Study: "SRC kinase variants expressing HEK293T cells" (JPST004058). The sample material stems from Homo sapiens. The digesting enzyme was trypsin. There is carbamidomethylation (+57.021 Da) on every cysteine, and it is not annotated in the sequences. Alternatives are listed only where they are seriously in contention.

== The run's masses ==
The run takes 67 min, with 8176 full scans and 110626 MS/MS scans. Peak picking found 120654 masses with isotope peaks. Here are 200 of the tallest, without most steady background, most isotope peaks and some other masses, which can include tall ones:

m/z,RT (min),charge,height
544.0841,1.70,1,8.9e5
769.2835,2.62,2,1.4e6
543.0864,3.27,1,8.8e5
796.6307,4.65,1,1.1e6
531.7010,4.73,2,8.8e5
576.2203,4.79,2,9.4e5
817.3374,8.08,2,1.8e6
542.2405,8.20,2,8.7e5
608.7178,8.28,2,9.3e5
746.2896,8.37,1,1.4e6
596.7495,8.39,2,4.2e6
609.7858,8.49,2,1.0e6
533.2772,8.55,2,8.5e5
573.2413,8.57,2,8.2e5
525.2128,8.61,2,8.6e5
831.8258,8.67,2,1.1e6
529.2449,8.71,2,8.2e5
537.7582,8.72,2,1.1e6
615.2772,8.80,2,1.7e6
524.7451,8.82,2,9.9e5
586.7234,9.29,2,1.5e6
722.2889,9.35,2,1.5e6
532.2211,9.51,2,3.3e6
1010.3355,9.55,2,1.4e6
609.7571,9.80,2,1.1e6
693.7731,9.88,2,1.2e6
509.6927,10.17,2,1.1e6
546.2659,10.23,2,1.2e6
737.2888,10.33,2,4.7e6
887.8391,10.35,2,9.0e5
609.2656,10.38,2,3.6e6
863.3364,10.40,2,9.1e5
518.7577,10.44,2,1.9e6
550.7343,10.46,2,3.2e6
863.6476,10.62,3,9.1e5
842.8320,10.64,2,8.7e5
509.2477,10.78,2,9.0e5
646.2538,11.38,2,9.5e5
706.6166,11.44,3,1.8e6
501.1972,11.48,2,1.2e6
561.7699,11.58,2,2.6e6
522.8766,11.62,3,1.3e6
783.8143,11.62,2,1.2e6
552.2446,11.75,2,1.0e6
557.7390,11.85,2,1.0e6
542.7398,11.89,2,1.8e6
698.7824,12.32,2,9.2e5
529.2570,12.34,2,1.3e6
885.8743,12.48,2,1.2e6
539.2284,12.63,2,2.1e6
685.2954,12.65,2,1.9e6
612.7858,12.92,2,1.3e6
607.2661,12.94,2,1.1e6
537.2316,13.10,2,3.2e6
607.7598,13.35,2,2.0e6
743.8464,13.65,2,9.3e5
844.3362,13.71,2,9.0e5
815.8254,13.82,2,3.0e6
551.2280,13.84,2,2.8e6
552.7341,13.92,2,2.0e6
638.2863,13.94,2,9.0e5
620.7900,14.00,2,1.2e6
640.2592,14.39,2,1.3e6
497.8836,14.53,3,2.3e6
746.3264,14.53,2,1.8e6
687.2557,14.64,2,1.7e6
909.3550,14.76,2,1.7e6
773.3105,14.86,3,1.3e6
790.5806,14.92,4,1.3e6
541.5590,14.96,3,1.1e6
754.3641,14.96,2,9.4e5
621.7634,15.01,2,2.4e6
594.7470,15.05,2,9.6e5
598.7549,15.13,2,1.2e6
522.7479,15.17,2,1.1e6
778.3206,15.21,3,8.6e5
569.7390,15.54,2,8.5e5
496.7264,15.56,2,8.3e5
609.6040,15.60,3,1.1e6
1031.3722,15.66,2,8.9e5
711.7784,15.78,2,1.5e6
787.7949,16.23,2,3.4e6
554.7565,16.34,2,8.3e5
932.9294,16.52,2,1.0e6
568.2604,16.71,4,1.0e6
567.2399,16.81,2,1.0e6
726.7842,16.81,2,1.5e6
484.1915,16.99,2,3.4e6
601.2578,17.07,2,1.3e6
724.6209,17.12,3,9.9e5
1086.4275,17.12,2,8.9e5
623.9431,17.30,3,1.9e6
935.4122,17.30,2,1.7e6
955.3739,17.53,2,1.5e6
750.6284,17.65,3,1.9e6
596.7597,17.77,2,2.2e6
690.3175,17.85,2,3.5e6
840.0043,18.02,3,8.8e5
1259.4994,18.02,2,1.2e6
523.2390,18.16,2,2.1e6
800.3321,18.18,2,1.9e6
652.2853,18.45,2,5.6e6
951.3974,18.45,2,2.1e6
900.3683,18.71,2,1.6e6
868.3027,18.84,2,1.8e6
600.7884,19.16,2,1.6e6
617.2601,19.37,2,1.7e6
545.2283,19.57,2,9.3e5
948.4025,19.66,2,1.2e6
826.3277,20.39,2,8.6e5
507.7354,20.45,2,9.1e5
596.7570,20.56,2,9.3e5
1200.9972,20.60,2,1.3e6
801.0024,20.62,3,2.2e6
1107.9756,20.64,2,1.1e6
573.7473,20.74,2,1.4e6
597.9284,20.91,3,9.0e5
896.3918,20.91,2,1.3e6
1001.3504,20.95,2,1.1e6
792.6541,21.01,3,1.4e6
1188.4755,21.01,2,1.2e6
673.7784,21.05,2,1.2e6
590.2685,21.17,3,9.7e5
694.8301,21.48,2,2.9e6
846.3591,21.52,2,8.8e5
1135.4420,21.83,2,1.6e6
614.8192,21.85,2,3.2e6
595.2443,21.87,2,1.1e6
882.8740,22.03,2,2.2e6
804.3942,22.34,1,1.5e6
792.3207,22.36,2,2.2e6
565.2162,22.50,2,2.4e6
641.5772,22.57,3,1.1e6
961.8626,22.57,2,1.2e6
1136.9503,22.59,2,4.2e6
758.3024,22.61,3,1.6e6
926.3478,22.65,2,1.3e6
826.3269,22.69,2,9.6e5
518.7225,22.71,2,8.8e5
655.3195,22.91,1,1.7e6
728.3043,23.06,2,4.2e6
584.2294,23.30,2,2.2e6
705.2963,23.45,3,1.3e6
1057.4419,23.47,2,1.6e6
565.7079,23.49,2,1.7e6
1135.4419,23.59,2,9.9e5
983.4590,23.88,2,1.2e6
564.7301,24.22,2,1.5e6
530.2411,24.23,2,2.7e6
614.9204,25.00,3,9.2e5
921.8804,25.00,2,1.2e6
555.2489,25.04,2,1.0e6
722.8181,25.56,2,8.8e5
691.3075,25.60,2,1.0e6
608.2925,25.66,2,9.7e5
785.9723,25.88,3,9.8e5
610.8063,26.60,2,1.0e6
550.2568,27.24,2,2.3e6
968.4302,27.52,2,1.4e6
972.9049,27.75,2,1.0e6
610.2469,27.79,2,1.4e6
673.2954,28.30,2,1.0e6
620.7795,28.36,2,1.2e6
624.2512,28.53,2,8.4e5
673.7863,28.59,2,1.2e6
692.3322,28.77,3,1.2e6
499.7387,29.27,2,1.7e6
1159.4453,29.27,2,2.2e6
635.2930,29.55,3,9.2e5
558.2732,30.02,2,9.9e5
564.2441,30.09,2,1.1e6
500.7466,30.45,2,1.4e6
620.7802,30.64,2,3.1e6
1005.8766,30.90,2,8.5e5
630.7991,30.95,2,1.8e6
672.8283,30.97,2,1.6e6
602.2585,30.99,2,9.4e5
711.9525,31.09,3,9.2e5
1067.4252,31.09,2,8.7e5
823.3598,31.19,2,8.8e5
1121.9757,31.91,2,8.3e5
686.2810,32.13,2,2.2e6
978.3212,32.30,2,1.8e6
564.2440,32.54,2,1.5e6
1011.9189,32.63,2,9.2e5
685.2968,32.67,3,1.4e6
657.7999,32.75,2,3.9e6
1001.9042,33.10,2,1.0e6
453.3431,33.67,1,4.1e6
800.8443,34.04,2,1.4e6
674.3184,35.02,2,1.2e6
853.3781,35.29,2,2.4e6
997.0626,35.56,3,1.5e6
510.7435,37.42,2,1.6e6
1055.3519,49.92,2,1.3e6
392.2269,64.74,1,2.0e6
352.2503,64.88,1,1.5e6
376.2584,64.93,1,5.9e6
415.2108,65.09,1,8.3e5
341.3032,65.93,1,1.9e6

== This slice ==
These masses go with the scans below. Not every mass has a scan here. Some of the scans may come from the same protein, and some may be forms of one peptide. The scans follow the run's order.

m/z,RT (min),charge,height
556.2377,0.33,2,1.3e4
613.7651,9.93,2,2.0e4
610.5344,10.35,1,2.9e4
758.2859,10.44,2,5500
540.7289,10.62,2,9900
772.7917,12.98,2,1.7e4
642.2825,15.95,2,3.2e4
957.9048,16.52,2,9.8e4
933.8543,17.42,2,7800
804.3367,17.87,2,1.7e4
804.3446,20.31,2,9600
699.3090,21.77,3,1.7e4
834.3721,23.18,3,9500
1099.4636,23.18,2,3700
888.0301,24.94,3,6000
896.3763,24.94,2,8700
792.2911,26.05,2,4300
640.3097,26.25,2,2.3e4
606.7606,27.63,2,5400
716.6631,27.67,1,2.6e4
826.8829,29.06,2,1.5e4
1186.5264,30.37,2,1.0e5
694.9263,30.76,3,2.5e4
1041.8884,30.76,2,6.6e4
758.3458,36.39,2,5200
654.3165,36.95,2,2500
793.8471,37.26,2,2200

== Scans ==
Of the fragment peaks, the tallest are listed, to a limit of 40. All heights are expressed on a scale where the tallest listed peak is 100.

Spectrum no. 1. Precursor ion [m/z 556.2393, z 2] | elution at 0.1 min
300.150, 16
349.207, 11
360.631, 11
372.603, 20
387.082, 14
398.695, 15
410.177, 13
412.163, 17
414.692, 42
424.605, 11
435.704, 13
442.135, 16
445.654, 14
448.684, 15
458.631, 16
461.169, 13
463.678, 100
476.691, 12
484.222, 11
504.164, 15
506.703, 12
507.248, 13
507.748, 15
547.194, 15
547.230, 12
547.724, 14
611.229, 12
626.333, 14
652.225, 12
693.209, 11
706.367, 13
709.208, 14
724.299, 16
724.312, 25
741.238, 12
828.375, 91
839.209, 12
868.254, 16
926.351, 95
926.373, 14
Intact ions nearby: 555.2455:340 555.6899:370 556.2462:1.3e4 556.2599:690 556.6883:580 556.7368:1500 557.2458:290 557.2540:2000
Annotated peaks: 926.351 [y8]; 463.678 [y8(2+)]; 828.375 [y8-H3PO4]; 414.692 [y8-H3PO4(2+)]; 507.248 [parent-H3PO4(2+)]; 547.230 [parent-H2O(2+)]; 547.724 [parent-NH3(2+)]; 709.208 [int. PES[Phospho]EGE]; 507.748 [parent-H3PO4(2+) M+1]
Candidate: GKPES[Phospho]EGEAK (possible)
From: Transcription elongation factor A protein-like 4 (TCEAL4, Q96EI5), if the peptide is right

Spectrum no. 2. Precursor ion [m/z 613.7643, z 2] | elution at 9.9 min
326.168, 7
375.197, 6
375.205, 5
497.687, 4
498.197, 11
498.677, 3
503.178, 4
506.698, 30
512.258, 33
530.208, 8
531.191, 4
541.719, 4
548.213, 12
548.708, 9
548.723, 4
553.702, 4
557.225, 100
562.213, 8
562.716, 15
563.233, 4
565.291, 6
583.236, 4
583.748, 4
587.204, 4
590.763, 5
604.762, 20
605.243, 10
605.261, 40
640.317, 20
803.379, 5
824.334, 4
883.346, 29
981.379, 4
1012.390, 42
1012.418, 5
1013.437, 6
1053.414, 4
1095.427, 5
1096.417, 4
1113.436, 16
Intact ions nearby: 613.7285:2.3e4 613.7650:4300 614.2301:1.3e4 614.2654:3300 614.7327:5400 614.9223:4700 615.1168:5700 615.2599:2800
Annotated peaks: 375.197 [y3]; 512.258 [y4]; 640.317 [y5]; 883.346 [y6]; 1012.390 [y7]; 506.698 [y7(2+)]; 1113.436 [y8]; 557.225 [y8(2+)]; 981.379 [b7]; 1095.427 [y8-H2O]; 1096.417 [y8-NH3]; 548.213 [y8-H2O(2+)]; 548.708 [y8-NH3(2+)]; 326.168 [b3-H2O]; 604.762 [parent-H2O(2+)]
Candidate: ITEY[Phospho]QHEAR (confident)
From: Integrator complex subunit 13 (INTS13, Q9NVM9)

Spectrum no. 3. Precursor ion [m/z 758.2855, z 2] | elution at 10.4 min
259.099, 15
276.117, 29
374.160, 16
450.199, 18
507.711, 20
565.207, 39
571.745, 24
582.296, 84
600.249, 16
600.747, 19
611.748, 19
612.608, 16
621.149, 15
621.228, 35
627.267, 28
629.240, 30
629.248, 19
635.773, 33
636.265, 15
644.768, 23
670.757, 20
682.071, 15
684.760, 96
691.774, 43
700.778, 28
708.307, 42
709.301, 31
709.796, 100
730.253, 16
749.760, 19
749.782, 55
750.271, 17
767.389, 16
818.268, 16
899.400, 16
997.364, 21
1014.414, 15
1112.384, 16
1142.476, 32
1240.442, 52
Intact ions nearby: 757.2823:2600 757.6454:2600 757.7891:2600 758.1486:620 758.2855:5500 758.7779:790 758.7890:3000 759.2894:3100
Annotated peaks: 276.117 [y2]; 997.364 [b9]; 1112.384 [b10]; 1240.442 [b11]; 684.760 [b12(2+)]; 818.268 [y7-H3PO4]; 582.296 [b6-H2O]; 750.271 [b7-NH3]; 450.199 [b9-H3PO4(2+)]; 1014.414 [b10-H3PO4]; 507.711 [b10-H3PO4(2+)]; 1142.476 [b11-H3PO4]; 635.773 [b12-H3PO4(2+)]; 749.760 [parent-NH3(2+)]
Candidate: SRTPSAS[Phospho]N[Deamidated]DDQQE (possible)
From: Small glutamine-rich tetratricopeptide repeat-containing protein alpha (SGTA, O43765), if the peptide is right

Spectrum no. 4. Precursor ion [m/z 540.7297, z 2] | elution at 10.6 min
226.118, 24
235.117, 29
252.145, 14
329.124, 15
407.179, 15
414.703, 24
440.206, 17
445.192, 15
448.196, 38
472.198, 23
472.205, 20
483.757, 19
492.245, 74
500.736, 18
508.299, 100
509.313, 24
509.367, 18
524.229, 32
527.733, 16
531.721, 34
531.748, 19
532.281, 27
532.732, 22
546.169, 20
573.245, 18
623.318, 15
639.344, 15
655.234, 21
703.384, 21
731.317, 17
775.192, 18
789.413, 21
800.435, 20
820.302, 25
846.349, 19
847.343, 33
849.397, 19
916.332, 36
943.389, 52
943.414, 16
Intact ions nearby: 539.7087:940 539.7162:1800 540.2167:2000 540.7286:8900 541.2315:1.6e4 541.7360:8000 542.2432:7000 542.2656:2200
Annotated peaks: 731.317 [y6]; 846.349 [y7]; 943.389 [y8]; 472.198 [y8(2+)]; 235.117 [b2]; 820.302 [b7]; 916.332 [b8-H2O]; 531.721 [parent-H2O(2+)]
Candidate: HPDGGLY[Phospho]NK (confident)
From: Lymphoid enhancer-binding factor 1 (LEF1, Q9UJU2)

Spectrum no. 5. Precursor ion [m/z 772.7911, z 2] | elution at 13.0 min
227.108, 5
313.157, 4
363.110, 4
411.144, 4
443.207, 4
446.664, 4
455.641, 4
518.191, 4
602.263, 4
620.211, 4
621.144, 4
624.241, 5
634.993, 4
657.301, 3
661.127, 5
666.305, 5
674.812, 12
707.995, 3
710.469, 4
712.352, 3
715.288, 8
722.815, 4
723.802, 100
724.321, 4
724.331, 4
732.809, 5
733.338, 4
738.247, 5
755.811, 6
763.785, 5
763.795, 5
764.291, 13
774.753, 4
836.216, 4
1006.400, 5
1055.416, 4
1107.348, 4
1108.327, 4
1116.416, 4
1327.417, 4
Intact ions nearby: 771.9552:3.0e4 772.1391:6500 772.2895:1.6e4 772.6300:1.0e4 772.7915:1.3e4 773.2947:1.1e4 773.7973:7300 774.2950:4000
Annotated peaks: 411.144 [b3]; 836.216 [b6]; 1327.417 [b11]; 1116.416 [y10-H2O]; 313.157 [b3-H3PO4]; 738.247 [b6-H3PO4]; 1107.348 [b9-H2O]; 1108.327 [b9-NH3]; 723.802 [parent-H3PO4(2+)]; 763.785 [parent-H2O(2+)]
Candidate: SRS[Phospho]ES[Phospho]ETSTMAAK (possible); alternatively S[Phospho]RSES[Phospho]ETSTMAAK (unlikely); alternatively S[Phospho]RS[Phospho]ESETSTMAAK (unlikely)
The fragments leave the site open.
From: Protein ARK2N (ARK2N, Q96B23)

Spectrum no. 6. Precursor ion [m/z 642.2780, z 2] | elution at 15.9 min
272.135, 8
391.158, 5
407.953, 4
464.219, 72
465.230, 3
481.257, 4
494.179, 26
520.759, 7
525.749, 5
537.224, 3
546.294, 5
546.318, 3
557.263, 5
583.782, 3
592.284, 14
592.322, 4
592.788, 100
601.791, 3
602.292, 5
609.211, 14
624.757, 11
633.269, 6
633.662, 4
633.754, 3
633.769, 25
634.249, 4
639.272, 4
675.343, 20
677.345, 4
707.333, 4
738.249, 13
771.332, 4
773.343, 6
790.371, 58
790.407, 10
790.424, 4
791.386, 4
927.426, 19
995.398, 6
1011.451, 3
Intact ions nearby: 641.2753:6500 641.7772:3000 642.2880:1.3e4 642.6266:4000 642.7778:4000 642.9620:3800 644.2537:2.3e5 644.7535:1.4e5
Annotated peaks: 546.294 [y5]; 675.343 [y6]; 790.371 [y7]; 927.426 [y8]; 464.219 [y8(2+)]; 520.759 [y9(2+)]; 494.179 [b3]; 609.211 [b4]; 738.249 [b5]; 995.398 [b8]; 272.135 [y2-NH3]; 773.343 [y7-NH3]; 633.269 [parent-H2O(2+)]; 633.754 [parent-NH3(2+)]
Candidate: Y[Phospho]LHDESGLNR (confident)
From: Septin-2 (SEPTIN2, Q15019)

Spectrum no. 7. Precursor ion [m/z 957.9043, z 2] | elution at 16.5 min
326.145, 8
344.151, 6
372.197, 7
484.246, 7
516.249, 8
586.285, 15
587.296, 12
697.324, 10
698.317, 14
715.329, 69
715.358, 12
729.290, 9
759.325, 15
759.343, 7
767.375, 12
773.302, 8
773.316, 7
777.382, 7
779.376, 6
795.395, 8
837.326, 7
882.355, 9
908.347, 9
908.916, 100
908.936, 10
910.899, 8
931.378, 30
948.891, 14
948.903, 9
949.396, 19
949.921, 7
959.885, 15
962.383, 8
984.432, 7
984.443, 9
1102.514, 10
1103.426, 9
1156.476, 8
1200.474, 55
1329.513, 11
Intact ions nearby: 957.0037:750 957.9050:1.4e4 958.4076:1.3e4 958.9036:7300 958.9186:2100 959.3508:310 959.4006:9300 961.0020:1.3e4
Annotated peaks: 759.325 [y6]; 931.378 [y8]; 1103.426 [y10]; 1200.474 [y11]; 1329.513 [y12]; 729.290 [y14(2+)]; 837.326 [y16(2+)]; 586.285 [b7]; 715.329 [b8]; 984.432 [b11]; 1156.476 [b13]; 1102.514 [y11-H3PO4]; 697.324 [b8-H2O]; 908.916 [parent-H3PO4(2+)]; 948.891 [parent-H2O(2+)]; 949.396 [parent-NH3(2+)]
Candidate: AGLESGAEPGDGDS[Phospho]DTTKK (unlikely); alternatively AGLESGAEPGDGDSDT[Phospho]TKK (unlikely); alternatively AGLESGAEPGDGDSDTT[Phospho]KK (unlikely)
The fragments leave the site open.
From: H/ACA ribonucleoprotein complex subunit DKC1 (DKC1, O60832)

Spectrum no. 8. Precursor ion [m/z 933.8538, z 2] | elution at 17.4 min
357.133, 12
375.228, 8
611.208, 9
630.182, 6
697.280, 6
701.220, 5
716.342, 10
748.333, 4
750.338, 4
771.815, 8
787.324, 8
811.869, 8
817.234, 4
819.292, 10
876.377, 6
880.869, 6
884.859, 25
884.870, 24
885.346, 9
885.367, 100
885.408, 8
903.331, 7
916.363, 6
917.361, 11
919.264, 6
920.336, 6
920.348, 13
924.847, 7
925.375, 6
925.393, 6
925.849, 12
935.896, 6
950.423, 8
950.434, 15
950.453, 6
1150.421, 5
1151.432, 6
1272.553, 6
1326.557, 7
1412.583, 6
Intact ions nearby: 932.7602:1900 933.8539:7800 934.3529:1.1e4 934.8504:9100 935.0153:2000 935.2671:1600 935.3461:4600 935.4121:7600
Annotated peaks: 375.228 [y3]; 748.333 [y6]; 950.434 [y8]; 1412.583 [y12]; 819.292 [b8-H3PO4]; 920.336 [b9-H3PO4]; 1150.421 [b11-H3PO4]; 884.859 [parent-H3PO4(2+)]; 924.847 [parent-H2O(2+)]; 1151.432 [b11-H3PO4 M+1]
Candidate: GS[Phospho]TESCNTTTEDEDLK (possible); alternatively GST[Phospho]ESCNTTTEDEDLK (unlikely); alternatively GSTES[Phospho]CNTTTEDEDLK (unlikely); alternatively GSTESCNT[Phospho]TTEDEDLK (unlikely)
The fragments leave the site open.
From: Calcium/calmodulin-dependent protein kinase type II subunit gamma (CAMK2G, Q13555)

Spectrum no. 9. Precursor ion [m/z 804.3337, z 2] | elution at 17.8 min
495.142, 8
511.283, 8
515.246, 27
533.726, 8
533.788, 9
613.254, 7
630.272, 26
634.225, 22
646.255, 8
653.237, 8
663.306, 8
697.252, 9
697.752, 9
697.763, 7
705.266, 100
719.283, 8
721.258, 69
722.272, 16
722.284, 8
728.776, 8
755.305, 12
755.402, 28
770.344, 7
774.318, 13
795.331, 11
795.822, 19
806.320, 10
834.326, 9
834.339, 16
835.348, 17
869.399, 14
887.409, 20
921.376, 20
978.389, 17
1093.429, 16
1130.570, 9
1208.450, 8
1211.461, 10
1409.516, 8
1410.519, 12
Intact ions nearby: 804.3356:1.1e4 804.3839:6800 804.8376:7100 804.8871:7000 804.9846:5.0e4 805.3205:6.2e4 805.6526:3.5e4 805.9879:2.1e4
Annotated peaks: 634.225 [y4]; 721.258 [y5]; 834.339 [y6]; 921.376 [y7]; 978.389 [y8]; 1093.429 [y9]; 1208.450 [y10]; 1409.516 [y12]; 705.266 [y12(2+)]; 515.246 [b5]; 630.272 [b6]; 774.318 [b8]; 887.409 [b9]; 653.237 [y11-NH3(2+)]; 613.254 [b6-NH3]; 869.399 [b9-H2O]; 795.331 [parent-H2O(2+)]; 795.822 [parent-NH3(2+)]; 835.348 [y6 M+1]; 1410.519 [y12 M+1]
Candidate: VVSNDDGSISY[Phospho]ESR (confident)
From: Protein strawberry notch homolog 1 (SBNO1, A3KN83)

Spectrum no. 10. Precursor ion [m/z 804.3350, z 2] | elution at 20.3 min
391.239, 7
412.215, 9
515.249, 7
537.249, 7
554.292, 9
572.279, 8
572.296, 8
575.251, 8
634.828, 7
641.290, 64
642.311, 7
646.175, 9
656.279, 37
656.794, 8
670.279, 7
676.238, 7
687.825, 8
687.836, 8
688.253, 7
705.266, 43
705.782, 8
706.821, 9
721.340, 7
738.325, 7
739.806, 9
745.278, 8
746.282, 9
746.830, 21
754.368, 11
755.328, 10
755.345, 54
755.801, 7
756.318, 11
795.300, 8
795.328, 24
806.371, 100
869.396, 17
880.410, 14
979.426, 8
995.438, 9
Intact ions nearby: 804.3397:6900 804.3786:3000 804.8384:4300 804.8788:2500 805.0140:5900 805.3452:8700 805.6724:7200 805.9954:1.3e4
Annotated peaks: 641.290 [y5]; 754.368 [y6]; 705.266 [y12(2+)]; 515.249 [b5]; 880.410 [y8-H3PO4]; 995.438 [y9-H3PO4]; 656.279 [y12-H3PO4(2+)]; 746.282 [y13-NH3(2+)]; 670.279 [b7-NH3]; 756.318 [b8-H3PO4]; 869.396 [b9-H3PO4]; 755.345 [parent-H3PO4(2+)]; 795.328 [parent-H2O(2+)]
Candidate: VVSNDDGS[Phospho]ISYESR (probable)
From: Protein strawberry notch homolog 1 (SBNO1, A3KN83)

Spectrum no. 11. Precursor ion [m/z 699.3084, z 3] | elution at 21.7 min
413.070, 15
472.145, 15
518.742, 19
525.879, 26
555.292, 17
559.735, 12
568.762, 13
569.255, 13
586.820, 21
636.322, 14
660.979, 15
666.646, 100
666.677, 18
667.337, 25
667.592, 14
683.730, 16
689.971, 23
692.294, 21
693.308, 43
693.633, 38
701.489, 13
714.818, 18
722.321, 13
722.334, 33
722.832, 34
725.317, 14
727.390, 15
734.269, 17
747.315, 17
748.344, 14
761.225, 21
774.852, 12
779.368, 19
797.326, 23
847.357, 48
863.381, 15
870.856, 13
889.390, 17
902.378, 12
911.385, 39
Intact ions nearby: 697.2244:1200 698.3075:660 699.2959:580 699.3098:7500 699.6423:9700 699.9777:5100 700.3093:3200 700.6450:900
Annotated peaks: 722.334 [y11(2+)]; 568.762 [b9(2+)]; 797.326 [b12(2+)]; 911.385 [b14(2+)]; 555.292 [b5-H3PO4]; 748.344 [b12-H3PO4(2+)]; 902.378 [b14-H2O(2+)]; 666.646 [parent-H3PO4(3+)]; 693.308 [parent-H2O(3+)]; 693.633 [parent-NH3(3+)]; 472.145 [int. Y[Phospho]VE]; 722.832 [y11(2+) M+1]
Candidate: SRIES[Phospho]PERTDVY[Phospho]VEQK (likely); alternatively S[Phospho]RIESPERTDVY[Phospho]VEQK (unlikely)
The fragments leave the site open.
From: Zinc finger and BTB domain-containing protein 34 (ZBTB34, Q8NCN2)

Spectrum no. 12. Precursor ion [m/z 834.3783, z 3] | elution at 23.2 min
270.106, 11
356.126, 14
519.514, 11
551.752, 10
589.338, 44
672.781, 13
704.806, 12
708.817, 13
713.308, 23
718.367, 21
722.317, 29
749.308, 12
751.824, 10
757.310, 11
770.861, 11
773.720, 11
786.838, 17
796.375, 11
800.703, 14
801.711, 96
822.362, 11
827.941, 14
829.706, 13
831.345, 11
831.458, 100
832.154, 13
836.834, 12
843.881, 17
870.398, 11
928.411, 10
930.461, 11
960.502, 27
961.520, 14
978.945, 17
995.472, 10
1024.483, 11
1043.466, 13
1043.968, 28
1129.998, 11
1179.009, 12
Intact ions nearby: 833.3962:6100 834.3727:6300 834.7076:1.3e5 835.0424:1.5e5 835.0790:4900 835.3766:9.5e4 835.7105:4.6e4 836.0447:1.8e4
Annotated peaks: 718.367 [y6]; 831.458 [y7]; 960.502 [y8]; 978.945 [y17(2+)]; 1043.466 [y18(2+)]; 270.106 [b3-H2O]; 672.781 [b13-H3PO4(2+)]; 722.317 [b14-H3PO4(2+)]; 786.838 [b15-H3PO4(2+)]; 801.711 [parent-H3PO4(3+)]; 1043.968 [y18(2+) M+1]
Candidate: ASEQETAKEEDGS[Phospho]VELESQVQK (likely); alternatively ASEQET[Phospho]AKEEDGSVELESQVQK (unlikely)
The fragments leave the site open.
From: Protein ARK2N (ARK2N, Q96B23)

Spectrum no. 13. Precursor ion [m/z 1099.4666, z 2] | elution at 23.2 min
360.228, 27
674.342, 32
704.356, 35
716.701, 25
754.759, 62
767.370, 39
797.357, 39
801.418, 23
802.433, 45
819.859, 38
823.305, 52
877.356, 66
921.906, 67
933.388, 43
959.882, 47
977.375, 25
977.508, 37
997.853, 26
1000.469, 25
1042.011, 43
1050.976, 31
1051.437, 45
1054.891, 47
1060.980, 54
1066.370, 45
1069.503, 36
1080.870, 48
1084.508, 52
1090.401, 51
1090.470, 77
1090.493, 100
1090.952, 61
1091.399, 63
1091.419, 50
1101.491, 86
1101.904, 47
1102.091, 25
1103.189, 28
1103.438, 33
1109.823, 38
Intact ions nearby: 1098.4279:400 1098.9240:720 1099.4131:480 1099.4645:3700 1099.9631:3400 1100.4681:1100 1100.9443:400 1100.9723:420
Annotated peaks: 360.228 [y3]; 704.356 [y7]; 801.418 [y8]; 1090.470 [parent-H2O(2+)]; 1090.952 [parent-NH3(2+)]
Candidate: YLT[Phospho]NEREPY[Phospho]APGTEGNVK (unlikely); alternatively Y[Phospho]LT[Phospho]NEREPYAPGTEGNVK (unlikely)
The fragments leave the site open.
From: Zinc finger and BTB domain-containing protein 11 (ZBTB11, O95625), if the peptide is right

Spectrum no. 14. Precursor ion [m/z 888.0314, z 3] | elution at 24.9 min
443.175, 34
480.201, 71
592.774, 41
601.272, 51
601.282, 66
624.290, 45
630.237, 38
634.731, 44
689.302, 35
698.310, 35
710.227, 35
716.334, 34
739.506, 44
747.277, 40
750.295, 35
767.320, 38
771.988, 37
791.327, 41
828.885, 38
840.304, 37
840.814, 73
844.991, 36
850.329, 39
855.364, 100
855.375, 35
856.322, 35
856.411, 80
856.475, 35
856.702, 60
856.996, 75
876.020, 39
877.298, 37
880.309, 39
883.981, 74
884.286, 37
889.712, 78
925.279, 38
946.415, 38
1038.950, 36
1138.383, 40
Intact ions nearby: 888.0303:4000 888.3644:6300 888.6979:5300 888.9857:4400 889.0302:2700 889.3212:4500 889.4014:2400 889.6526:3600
Annotated peaks: 698.310 [y13(2+)]; 480.201 [b3]; 747.277 [b11(2+)]; 840.304 [b13(2+)]; 689.302 [y13-H2O(2+)]; 791.327 [b13-H3PO4(2+)]; 880.309 [b14-NH3(2+)]; 855.364 [parent-H3PO4(3+)]
Candidate: YCRPES[Phospho]QEHPEADPGSAAPY[Phospho]LK (possible); alternatively YCRPES[Phospho]QEHPEADPGS[Phospho]AAPYLK (unlikely)
The fragments leave the site open.
From: Signal transducer and activator of transcription 3 (STAT3, P40763), if the peptide is right

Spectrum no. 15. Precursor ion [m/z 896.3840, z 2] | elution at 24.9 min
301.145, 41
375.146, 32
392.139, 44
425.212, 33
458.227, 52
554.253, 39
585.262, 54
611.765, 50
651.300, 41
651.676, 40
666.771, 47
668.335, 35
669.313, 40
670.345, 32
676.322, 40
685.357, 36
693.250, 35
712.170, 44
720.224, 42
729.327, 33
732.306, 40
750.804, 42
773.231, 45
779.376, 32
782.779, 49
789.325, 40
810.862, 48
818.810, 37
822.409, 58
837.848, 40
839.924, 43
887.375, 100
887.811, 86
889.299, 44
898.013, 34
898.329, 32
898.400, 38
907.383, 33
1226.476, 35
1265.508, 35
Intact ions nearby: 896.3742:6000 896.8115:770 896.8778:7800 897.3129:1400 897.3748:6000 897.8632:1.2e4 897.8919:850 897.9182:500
Annotated peaks: 685.357 [b6]; 822.409 [b7]; 425.212 [b4-H2O]; 554.253 [b5-H2O]; 668.335 [b6-NH3]; 887.375 [parent-H2O(2+)]
Candidate: TNNIELHY[Phospho]CTGAYR (possible)
From: Integrator complex subunit 13 (INTS13, Q9NVM9), if the peptide is right

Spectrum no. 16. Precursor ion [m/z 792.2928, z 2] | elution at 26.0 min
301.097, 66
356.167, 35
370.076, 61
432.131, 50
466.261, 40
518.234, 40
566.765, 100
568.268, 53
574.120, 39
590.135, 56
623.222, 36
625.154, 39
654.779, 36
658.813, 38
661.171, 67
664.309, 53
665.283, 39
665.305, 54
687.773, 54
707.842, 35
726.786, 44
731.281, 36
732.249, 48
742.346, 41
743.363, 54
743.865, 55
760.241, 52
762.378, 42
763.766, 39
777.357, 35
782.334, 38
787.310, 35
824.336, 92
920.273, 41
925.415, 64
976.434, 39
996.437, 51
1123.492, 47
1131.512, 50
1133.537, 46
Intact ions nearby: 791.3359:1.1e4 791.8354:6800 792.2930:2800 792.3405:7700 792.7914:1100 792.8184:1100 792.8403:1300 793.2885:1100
Annotated peaks: 664.309 [y5]; 824.336 [y6]; 1123.492 [y9]; 590.135 [b4]; 661.171 [b5]; 760.241 [b6]; 920.273 [b7]; 976.434 [y8-H2O]; 732.249 [a6]
Candidate: GCY[Phospho]EAVCCLSER (confident)
From: DNA-binding protein inhibitor ID-3 (ID3, Q02535)

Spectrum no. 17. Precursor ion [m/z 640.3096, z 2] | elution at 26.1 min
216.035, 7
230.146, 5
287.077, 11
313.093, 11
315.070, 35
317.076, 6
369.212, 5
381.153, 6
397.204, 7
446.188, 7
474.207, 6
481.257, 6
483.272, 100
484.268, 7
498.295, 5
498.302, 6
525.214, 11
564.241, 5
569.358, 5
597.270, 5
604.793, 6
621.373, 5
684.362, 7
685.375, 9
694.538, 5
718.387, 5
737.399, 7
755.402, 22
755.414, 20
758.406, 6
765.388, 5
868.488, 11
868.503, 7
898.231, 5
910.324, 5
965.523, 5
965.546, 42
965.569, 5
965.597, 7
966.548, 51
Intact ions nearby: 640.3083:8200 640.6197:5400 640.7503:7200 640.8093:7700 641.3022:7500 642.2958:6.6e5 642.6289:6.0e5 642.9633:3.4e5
Annotated peaks: 498.302 [y4]; 684.362 [y6]; 755.402 [y7]; 868.488 [y8]; 965.546 [y9]; 483.272 [y9(2+)]; 604.793 [y10(2+)]; 315.070 [b2]; 525.214 [b4]; 230.146 [y2-H2O]; 737.399 [y7-H2O]; 287.077 [a2]; 397.204 [int. PLAD]
Candidate: AY[Phospho]PLADAHLTK (confident)
From: NHP2-like protein 1 (SNU13, P55769)

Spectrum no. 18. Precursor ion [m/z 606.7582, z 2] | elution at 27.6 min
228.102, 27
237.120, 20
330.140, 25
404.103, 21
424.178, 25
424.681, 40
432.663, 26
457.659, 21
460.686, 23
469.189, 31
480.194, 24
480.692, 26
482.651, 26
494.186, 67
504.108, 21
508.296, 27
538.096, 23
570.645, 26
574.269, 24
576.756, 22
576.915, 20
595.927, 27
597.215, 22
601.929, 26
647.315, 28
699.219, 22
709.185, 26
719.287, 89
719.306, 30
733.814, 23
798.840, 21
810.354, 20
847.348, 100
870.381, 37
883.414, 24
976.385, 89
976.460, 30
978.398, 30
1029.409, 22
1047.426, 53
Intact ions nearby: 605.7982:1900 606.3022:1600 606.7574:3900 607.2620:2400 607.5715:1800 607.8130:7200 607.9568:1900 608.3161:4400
Annotated peaks: 237.120 [y2]; 494.186 [b3]; 719.287 [b5]; 847.348 [b6]; 424.178 [b6(2+)]; 976.385 [b7]; 1047.426 [b8]; 480.194 [b7-NH3(2+)]; 1029.409 [b8-H2O]; 480.692 [b7-NH3(2+) M+1]
Candidate: Y[Phospho]IHPQQEAF (confident)
From: Cleavage and polyadenylation specificity factor subunit 1 (CPSF1, Q10570)

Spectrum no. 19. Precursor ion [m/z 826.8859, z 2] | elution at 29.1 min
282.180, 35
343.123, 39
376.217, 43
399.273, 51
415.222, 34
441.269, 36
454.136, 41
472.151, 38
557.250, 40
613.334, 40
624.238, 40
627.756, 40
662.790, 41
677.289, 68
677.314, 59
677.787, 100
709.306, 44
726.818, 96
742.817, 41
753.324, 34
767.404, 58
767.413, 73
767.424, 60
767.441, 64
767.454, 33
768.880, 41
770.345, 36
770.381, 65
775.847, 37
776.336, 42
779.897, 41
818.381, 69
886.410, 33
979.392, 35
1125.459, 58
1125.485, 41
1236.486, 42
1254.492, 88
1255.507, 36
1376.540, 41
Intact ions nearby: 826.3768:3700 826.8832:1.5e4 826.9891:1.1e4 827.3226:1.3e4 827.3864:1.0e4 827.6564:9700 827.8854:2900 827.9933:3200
Annotated peaks: 613.334 [y5]; 767.404 [y7]; 1125.459 [y9]; 1254.492 [y10]; 627.756 [y10(2+)]; 677.289 [y11(2+)]; 726.818 [y12(2+)]; 770.345 [y13(2+)]; 1236.486 [y10-H2O]; 282.180 [b3-H2O]; 753.324 [b6-H2O]; 818.381 [parent-NH3(2+)]; 415.222 [int. SVVE]; 454.136 [int. VEY[Phospho]-H2O]; 472.151 [int. VEY[Phospho]]; 677.787 [y11(2+) M+1]
Candidate: LSVVEY[Phospho]DPGTHDLK (confident)
From: Cleavage and polyadenylation specificity factor subunit 1 (CPSF1, Q10570)

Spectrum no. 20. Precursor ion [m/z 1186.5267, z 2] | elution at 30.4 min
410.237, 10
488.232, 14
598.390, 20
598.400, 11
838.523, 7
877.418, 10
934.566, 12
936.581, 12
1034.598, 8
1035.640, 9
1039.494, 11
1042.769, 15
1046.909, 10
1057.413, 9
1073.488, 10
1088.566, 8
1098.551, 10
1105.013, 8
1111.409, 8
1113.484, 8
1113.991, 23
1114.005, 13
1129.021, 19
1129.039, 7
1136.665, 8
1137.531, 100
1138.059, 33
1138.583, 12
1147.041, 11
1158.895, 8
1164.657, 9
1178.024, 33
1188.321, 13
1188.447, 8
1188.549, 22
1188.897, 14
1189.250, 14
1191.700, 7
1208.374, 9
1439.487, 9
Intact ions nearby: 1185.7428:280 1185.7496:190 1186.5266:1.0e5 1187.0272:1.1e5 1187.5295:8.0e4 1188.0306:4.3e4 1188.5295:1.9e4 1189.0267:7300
Annotated peaks: 598.390 [y5]; 934.566 [y9]; 1035.640 [y10]; 1164.657 [y11]; 1208.374 [b9]; 1113.484 [b19(2+)]; 1073.488 [y19-H3PO4(2+)]; 1137.531 [parent-H3PO4(2+)]; 1178.024 [parent-NH3(2+)]; 410.237 [int. APQL]
Candidate: KRES[Phospho]ESES[Phospho]DETPPAAPQLIK (unlikely); alternatively KRESES[Phospho]ES[Phospho]DETPPAAPQLIK (unlikely); alternatively KRES[Phospho]ES[Phospho]ESDETPPAAPQLIK (unlikely)
The fragments leave the site open.
From: H/ACA ribonucleoprotein complex subunit DKC1 (DKC1, O60832)

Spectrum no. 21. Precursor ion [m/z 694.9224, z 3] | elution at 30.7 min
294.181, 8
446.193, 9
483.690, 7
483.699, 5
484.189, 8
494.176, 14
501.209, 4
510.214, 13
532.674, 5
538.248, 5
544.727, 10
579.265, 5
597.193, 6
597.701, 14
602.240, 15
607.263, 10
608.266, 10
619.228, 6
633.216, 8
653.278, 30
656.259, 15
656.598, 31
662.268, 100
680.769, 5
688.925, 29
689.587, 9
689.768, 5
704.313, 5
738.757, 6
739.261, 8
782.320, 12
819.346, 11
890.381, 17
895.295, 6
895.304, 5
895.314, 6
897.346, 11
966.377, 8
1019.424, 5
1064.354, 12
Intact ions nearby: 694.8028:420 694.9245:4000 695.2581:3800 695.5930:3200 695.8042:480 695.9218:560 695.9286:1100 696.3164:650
Annotated peaks: 294.181 [y2]; 538.248 [y4]; 653.278 [y5]; 782.320 [y6]; 897.346 [y7]; 1064.354 [y8]; 532.674 [y8(2+)]; 597.193 [y9(2+)]; 738.757 [y12(2+)]; 494.176 [b3]; 607.263 [b4]; 704.313 [b5]; 819.346 [b6]; 890.381 [b7]; 1019.424 [b8]; 510.214 [b8(2+)]; 895.295 [b14(2+)]; 966.377 [y8-H3PO4]; 483.690 [y8-H3PO4(2+)]; 689.768 [y12-H3PO4(2+)]; 501.209 [b8-H2O(2+)]; 544.727 [b9-H3PO4(2+)]; 602.240 [b10-H3PO4(2+)]; 579.265 [a4]; 662.268 [parent-H3PO4(3+)]; 688.925 [parent-H2O(3+)]; 484.189 [y8-H3PO4(2+) M+1]; 739.261 [y12(2+) M+1]
Candidate: IY[Phospho]HLPDAES[Phospho]DEDEDFK (confident)
From: Septin-2 (SEPTIN2, Q15019)

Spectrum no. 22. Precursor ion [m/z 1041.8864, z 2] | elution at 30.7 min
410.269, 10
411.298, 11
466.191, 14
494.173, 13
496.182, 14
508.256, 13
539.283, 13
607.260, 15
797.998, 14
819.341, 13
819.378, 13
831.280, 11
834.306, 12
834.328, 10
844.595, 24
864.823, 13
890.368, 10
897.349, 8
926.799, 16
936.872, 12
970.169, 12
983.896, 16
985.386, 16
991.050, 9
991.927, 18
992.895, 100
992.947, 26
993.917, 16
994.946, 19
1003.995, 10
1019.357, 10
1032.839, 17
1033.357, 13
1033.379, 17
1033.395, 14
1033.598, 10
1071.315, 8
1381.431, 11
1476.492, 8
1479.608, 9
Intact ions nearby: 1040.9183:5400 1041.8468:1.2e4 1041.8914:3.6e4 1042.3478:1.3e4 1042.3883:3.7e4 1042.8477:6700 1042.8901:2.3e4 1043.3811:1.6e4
Same neutral mass as scan 21, at another charge and at about the same time. Recurring here: scan 21's b3, b4, b6, b7 and y7.
Annotated peaks: 897.349 [y7]; 1476.492 [y12]; 494.173 [b3]; 607.260 [b4]; 819.341 [b6]; 890.368 [b7]; 466.191 [a3]; 992.895 [parent-H3PO4(2+)]; 1033.379 [parent-NH3(2+)]
Candidate: IY[Phospho]HLPDAES[Phospho]DEDEDFK (probable)
From: Septin-2 (SEPTIN2, Q15019)

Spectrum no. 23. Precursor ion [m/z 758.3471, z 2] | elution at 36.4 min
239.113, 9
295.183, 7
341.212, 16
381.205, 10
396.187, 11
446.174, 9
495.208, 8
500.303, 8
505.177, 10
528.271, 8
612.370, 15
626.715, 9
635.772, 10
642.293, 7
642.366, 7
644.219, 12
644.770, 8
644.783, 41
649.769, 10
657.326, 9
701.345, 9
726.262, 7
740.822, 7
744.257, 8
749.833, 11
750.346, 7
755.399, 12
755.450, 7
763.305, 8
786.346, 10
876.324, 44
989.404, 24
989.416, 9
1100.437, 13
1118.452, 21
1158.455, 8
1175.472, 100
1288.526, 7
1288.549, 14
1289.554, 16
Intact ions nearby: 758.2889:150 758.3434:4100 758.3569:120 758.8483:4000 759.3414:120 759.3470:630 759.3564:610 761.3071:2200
Annotated peaks: 505.177 [y3]; 876.324 [y6]; 989.404 [y7]; 495.208 [y7(2+)]; 1118.452 [y8]; 1175.472 [y9]; 1288.549 [y10]; 644.783 [y10(2+)]; 341.212 [b3]; 755.399 [b7]; 744.257 [y5-NH3]; 1100.437 [y8-H2O]; 1158.455 [y9-NH3]; 635.772 [y10-H2O(2+)]; 749.833 [parent-NH3(2+)]; 1289.554 [y10 M+1]
Candidate: NLLGEIDQQY[Phospho]SR (confident)
From: Signal transducer and activator of transcription 3 (STAT3, P40763)

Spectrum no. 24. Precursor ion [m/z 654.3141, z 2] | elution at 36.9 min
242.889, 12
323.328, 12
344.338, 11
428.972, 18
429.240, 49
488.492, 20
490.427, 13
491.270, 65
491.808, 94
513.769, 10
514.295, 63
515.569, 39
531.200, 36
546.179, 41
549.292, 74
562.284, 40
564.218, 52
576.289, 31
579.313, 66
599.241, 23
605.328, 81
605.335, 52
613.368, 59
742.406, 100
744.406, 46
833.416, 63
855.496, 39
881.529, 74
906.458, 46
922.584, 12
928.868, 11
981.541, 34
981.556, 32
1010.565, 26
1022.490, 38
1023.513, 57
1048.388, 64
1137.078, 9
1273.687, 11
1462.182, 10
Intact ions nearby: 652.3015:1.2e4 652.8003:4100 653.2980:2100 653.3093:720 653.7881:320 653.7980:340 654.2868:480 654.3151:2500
Annotated peaks: 514.295 [y4]; 613.368 [y5]; 742.406 [y6]; 855.496 [y7]; 1022.490 [y8]; 981.541 [y9-H3PO4]; 491.270 [y9-H3PO4(2+)]; 605.328 [parent-H3PO4(2+)]
Candidate: IDGS[Phospho]LEVPLER (confident)
From: Integrator complex subunit 13 (INTS13, Q9NVM9)

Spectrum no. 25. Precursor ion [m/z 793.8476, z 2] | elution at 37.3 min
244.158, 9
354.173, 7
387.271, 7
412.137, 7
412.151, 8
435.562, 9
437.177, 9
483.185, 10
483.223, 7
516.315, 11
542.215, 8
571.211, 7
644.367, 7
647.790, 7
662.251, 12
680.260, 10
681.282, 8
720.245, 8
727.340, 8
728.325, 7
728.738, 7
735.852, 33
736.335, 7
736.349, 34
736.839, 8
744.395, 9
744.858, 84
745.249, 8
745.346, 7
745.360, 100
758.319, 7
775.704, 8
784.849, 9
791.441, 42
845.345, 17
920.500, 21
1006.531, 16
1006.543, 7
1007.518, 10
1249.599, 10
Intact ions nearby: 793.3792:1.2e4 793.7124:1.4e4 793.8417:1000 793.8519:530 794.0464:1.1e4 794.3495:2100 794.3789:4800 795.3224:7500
Annotated peaks: 387.271 [y3]; 516.315 [y4]; 644.367 [y5]; 791.441 [y6]; 1006.531 [y8]; 1249.599 [y11]; 412.151 [b4-H3PO4]; 483.185 [b5-H3PO4]; 845.345 [b8-H3PO4]; 744.858 [parent-H3PO4(2+)]; 784.849 [parent-H2O(2+)]; 745.360 [parent-H3PO4(2+) M+1]
Candidate: [Acetyl]-S[Phospho]QDGASQFQEVIR (confident)
From: UTP--glucose-1-phosphate uridylyltransferase (UGP2, Q16851)

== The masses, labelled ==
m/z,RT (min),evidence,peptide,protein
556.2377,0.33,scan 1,GKPES[Phospho]EGEAK (uncertain),"TCEAL4, if the peptide is right"
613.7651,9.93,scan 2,ITEY[Phospho]QHEAR,INTS13
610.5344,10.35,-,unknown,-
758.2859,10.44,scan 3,SRTPSAS[Phospho]N[Deamidated]DDQQE (only a guess),"SGTA, if the peptide is right"
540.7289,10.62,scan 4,HPDGGLY[Phospho]NK,LEF1
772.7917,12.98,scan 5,SRS[Phospho]ES[Phospho]ETSTMAAK (site uncertain),ARK2N
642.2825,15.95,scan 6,Y[Phospho]LHDESGLNR,SEPTIN2
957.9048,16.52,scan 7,AGLESGAEPGDGDS[Phospho]DTTKK (site uncertain),DKC1
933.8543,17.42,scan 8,GS[Phospho]TESCNTTTEDEDLK (site uncertain),CAMK2G
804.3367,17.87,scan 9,VVSNDDGSISY[Phospho]ESR,SBNO1
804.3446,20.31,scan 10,VVSNDDGS[Phospho]ISYESR,SBNO1
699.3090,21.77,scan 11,SRIES[Phospho]PERTDVY[Phospho]VEQK (site uncertain),ZBTB34
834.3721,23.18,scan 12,ASEQETAKEEDGS[Phospho]VELESQVQK (site uncertain),ARK2N
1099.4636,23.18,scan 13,YLT[Phospho]NEREPY[Phospho]APGTEGNVK (only a guess),"ZBTB11, if the peptide is right"
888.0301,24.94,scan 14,YCRPES[Phospho]QEHPEADPGSAAPY[Phospho]LK (uncertain),"STAT3, if the peptide is right"
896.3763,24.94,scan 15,TNNIELHY[Phospho]CTGAYR (uncertain),"INTS13, if the peptide is right"
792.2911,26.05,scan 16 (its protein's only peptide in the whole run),GCY[Phospho]EAVCCLSER,ID3 (rests on one peptide)
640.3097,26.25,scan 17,AY[Phospho]PLADAHLTK,SNU13
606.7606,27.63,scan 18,Y[Phospho]IHPQQEAF,CPSF1
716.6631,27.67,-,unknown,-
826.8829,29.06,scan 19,LSVVEY[Phospho]DPGTHDLK,CPSF1
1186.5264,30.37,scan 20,KRES[Phospho]ESES[Phospho]DETPPAAPQLIK (site uncertain),DKC1
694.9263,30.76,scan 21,IY[Phospho]HLPDAES[Phospho]DEDEDFK,SEPTIN2
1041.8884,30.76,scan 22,IY[Phospho]HLPDAES[Phospho]DEDEDFK,SEPTIN2
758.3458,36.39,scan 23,NLLGEIDQQY[Phospho]SR,STAT3
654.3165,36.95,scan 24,IDGS[Phospho]LEVPLER,INTS13
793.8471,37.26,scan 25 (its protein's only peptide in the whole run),[Acetyl]-S[Phospho]QDGASQFQEVIR,UGP2 (rests on one peptide)

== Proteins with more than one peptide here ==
- Scans 2 and 24: 2 peptides of Integrator complex subunit 13 (INTS13, Q9NVM9). These scans cover residues 136-144 and 437-447 of its 706 residues. Scan 15 may belong here too.
- Scans 5 and 12: 2 peptides of Protein ARK2N (ARK2N, Q96B23). These scans cover residues 22-43 and 143-155 of its 404 residues.
- Scans 6, 21 and 22: 2 peptides of Septin-2 (SEPTIN2, Q15019). These scans cover residues 129-138 and 210-225 of its 361 residues.
- Scans 7 and 20: 2 peptides of H/ACA ribonucleoprotein complex subunit DKC1 (DKC1, O60832). These scans cover residues 448-467 and 481-499 of its 514 residues.
- Scans 18 and 19: 2 peptides of Cleavage and polyadenylation specificity factor subunit 1 (CPSF1, Q10570). These scans cover residues 103-116 and 1066-1074 of its 1443 residues.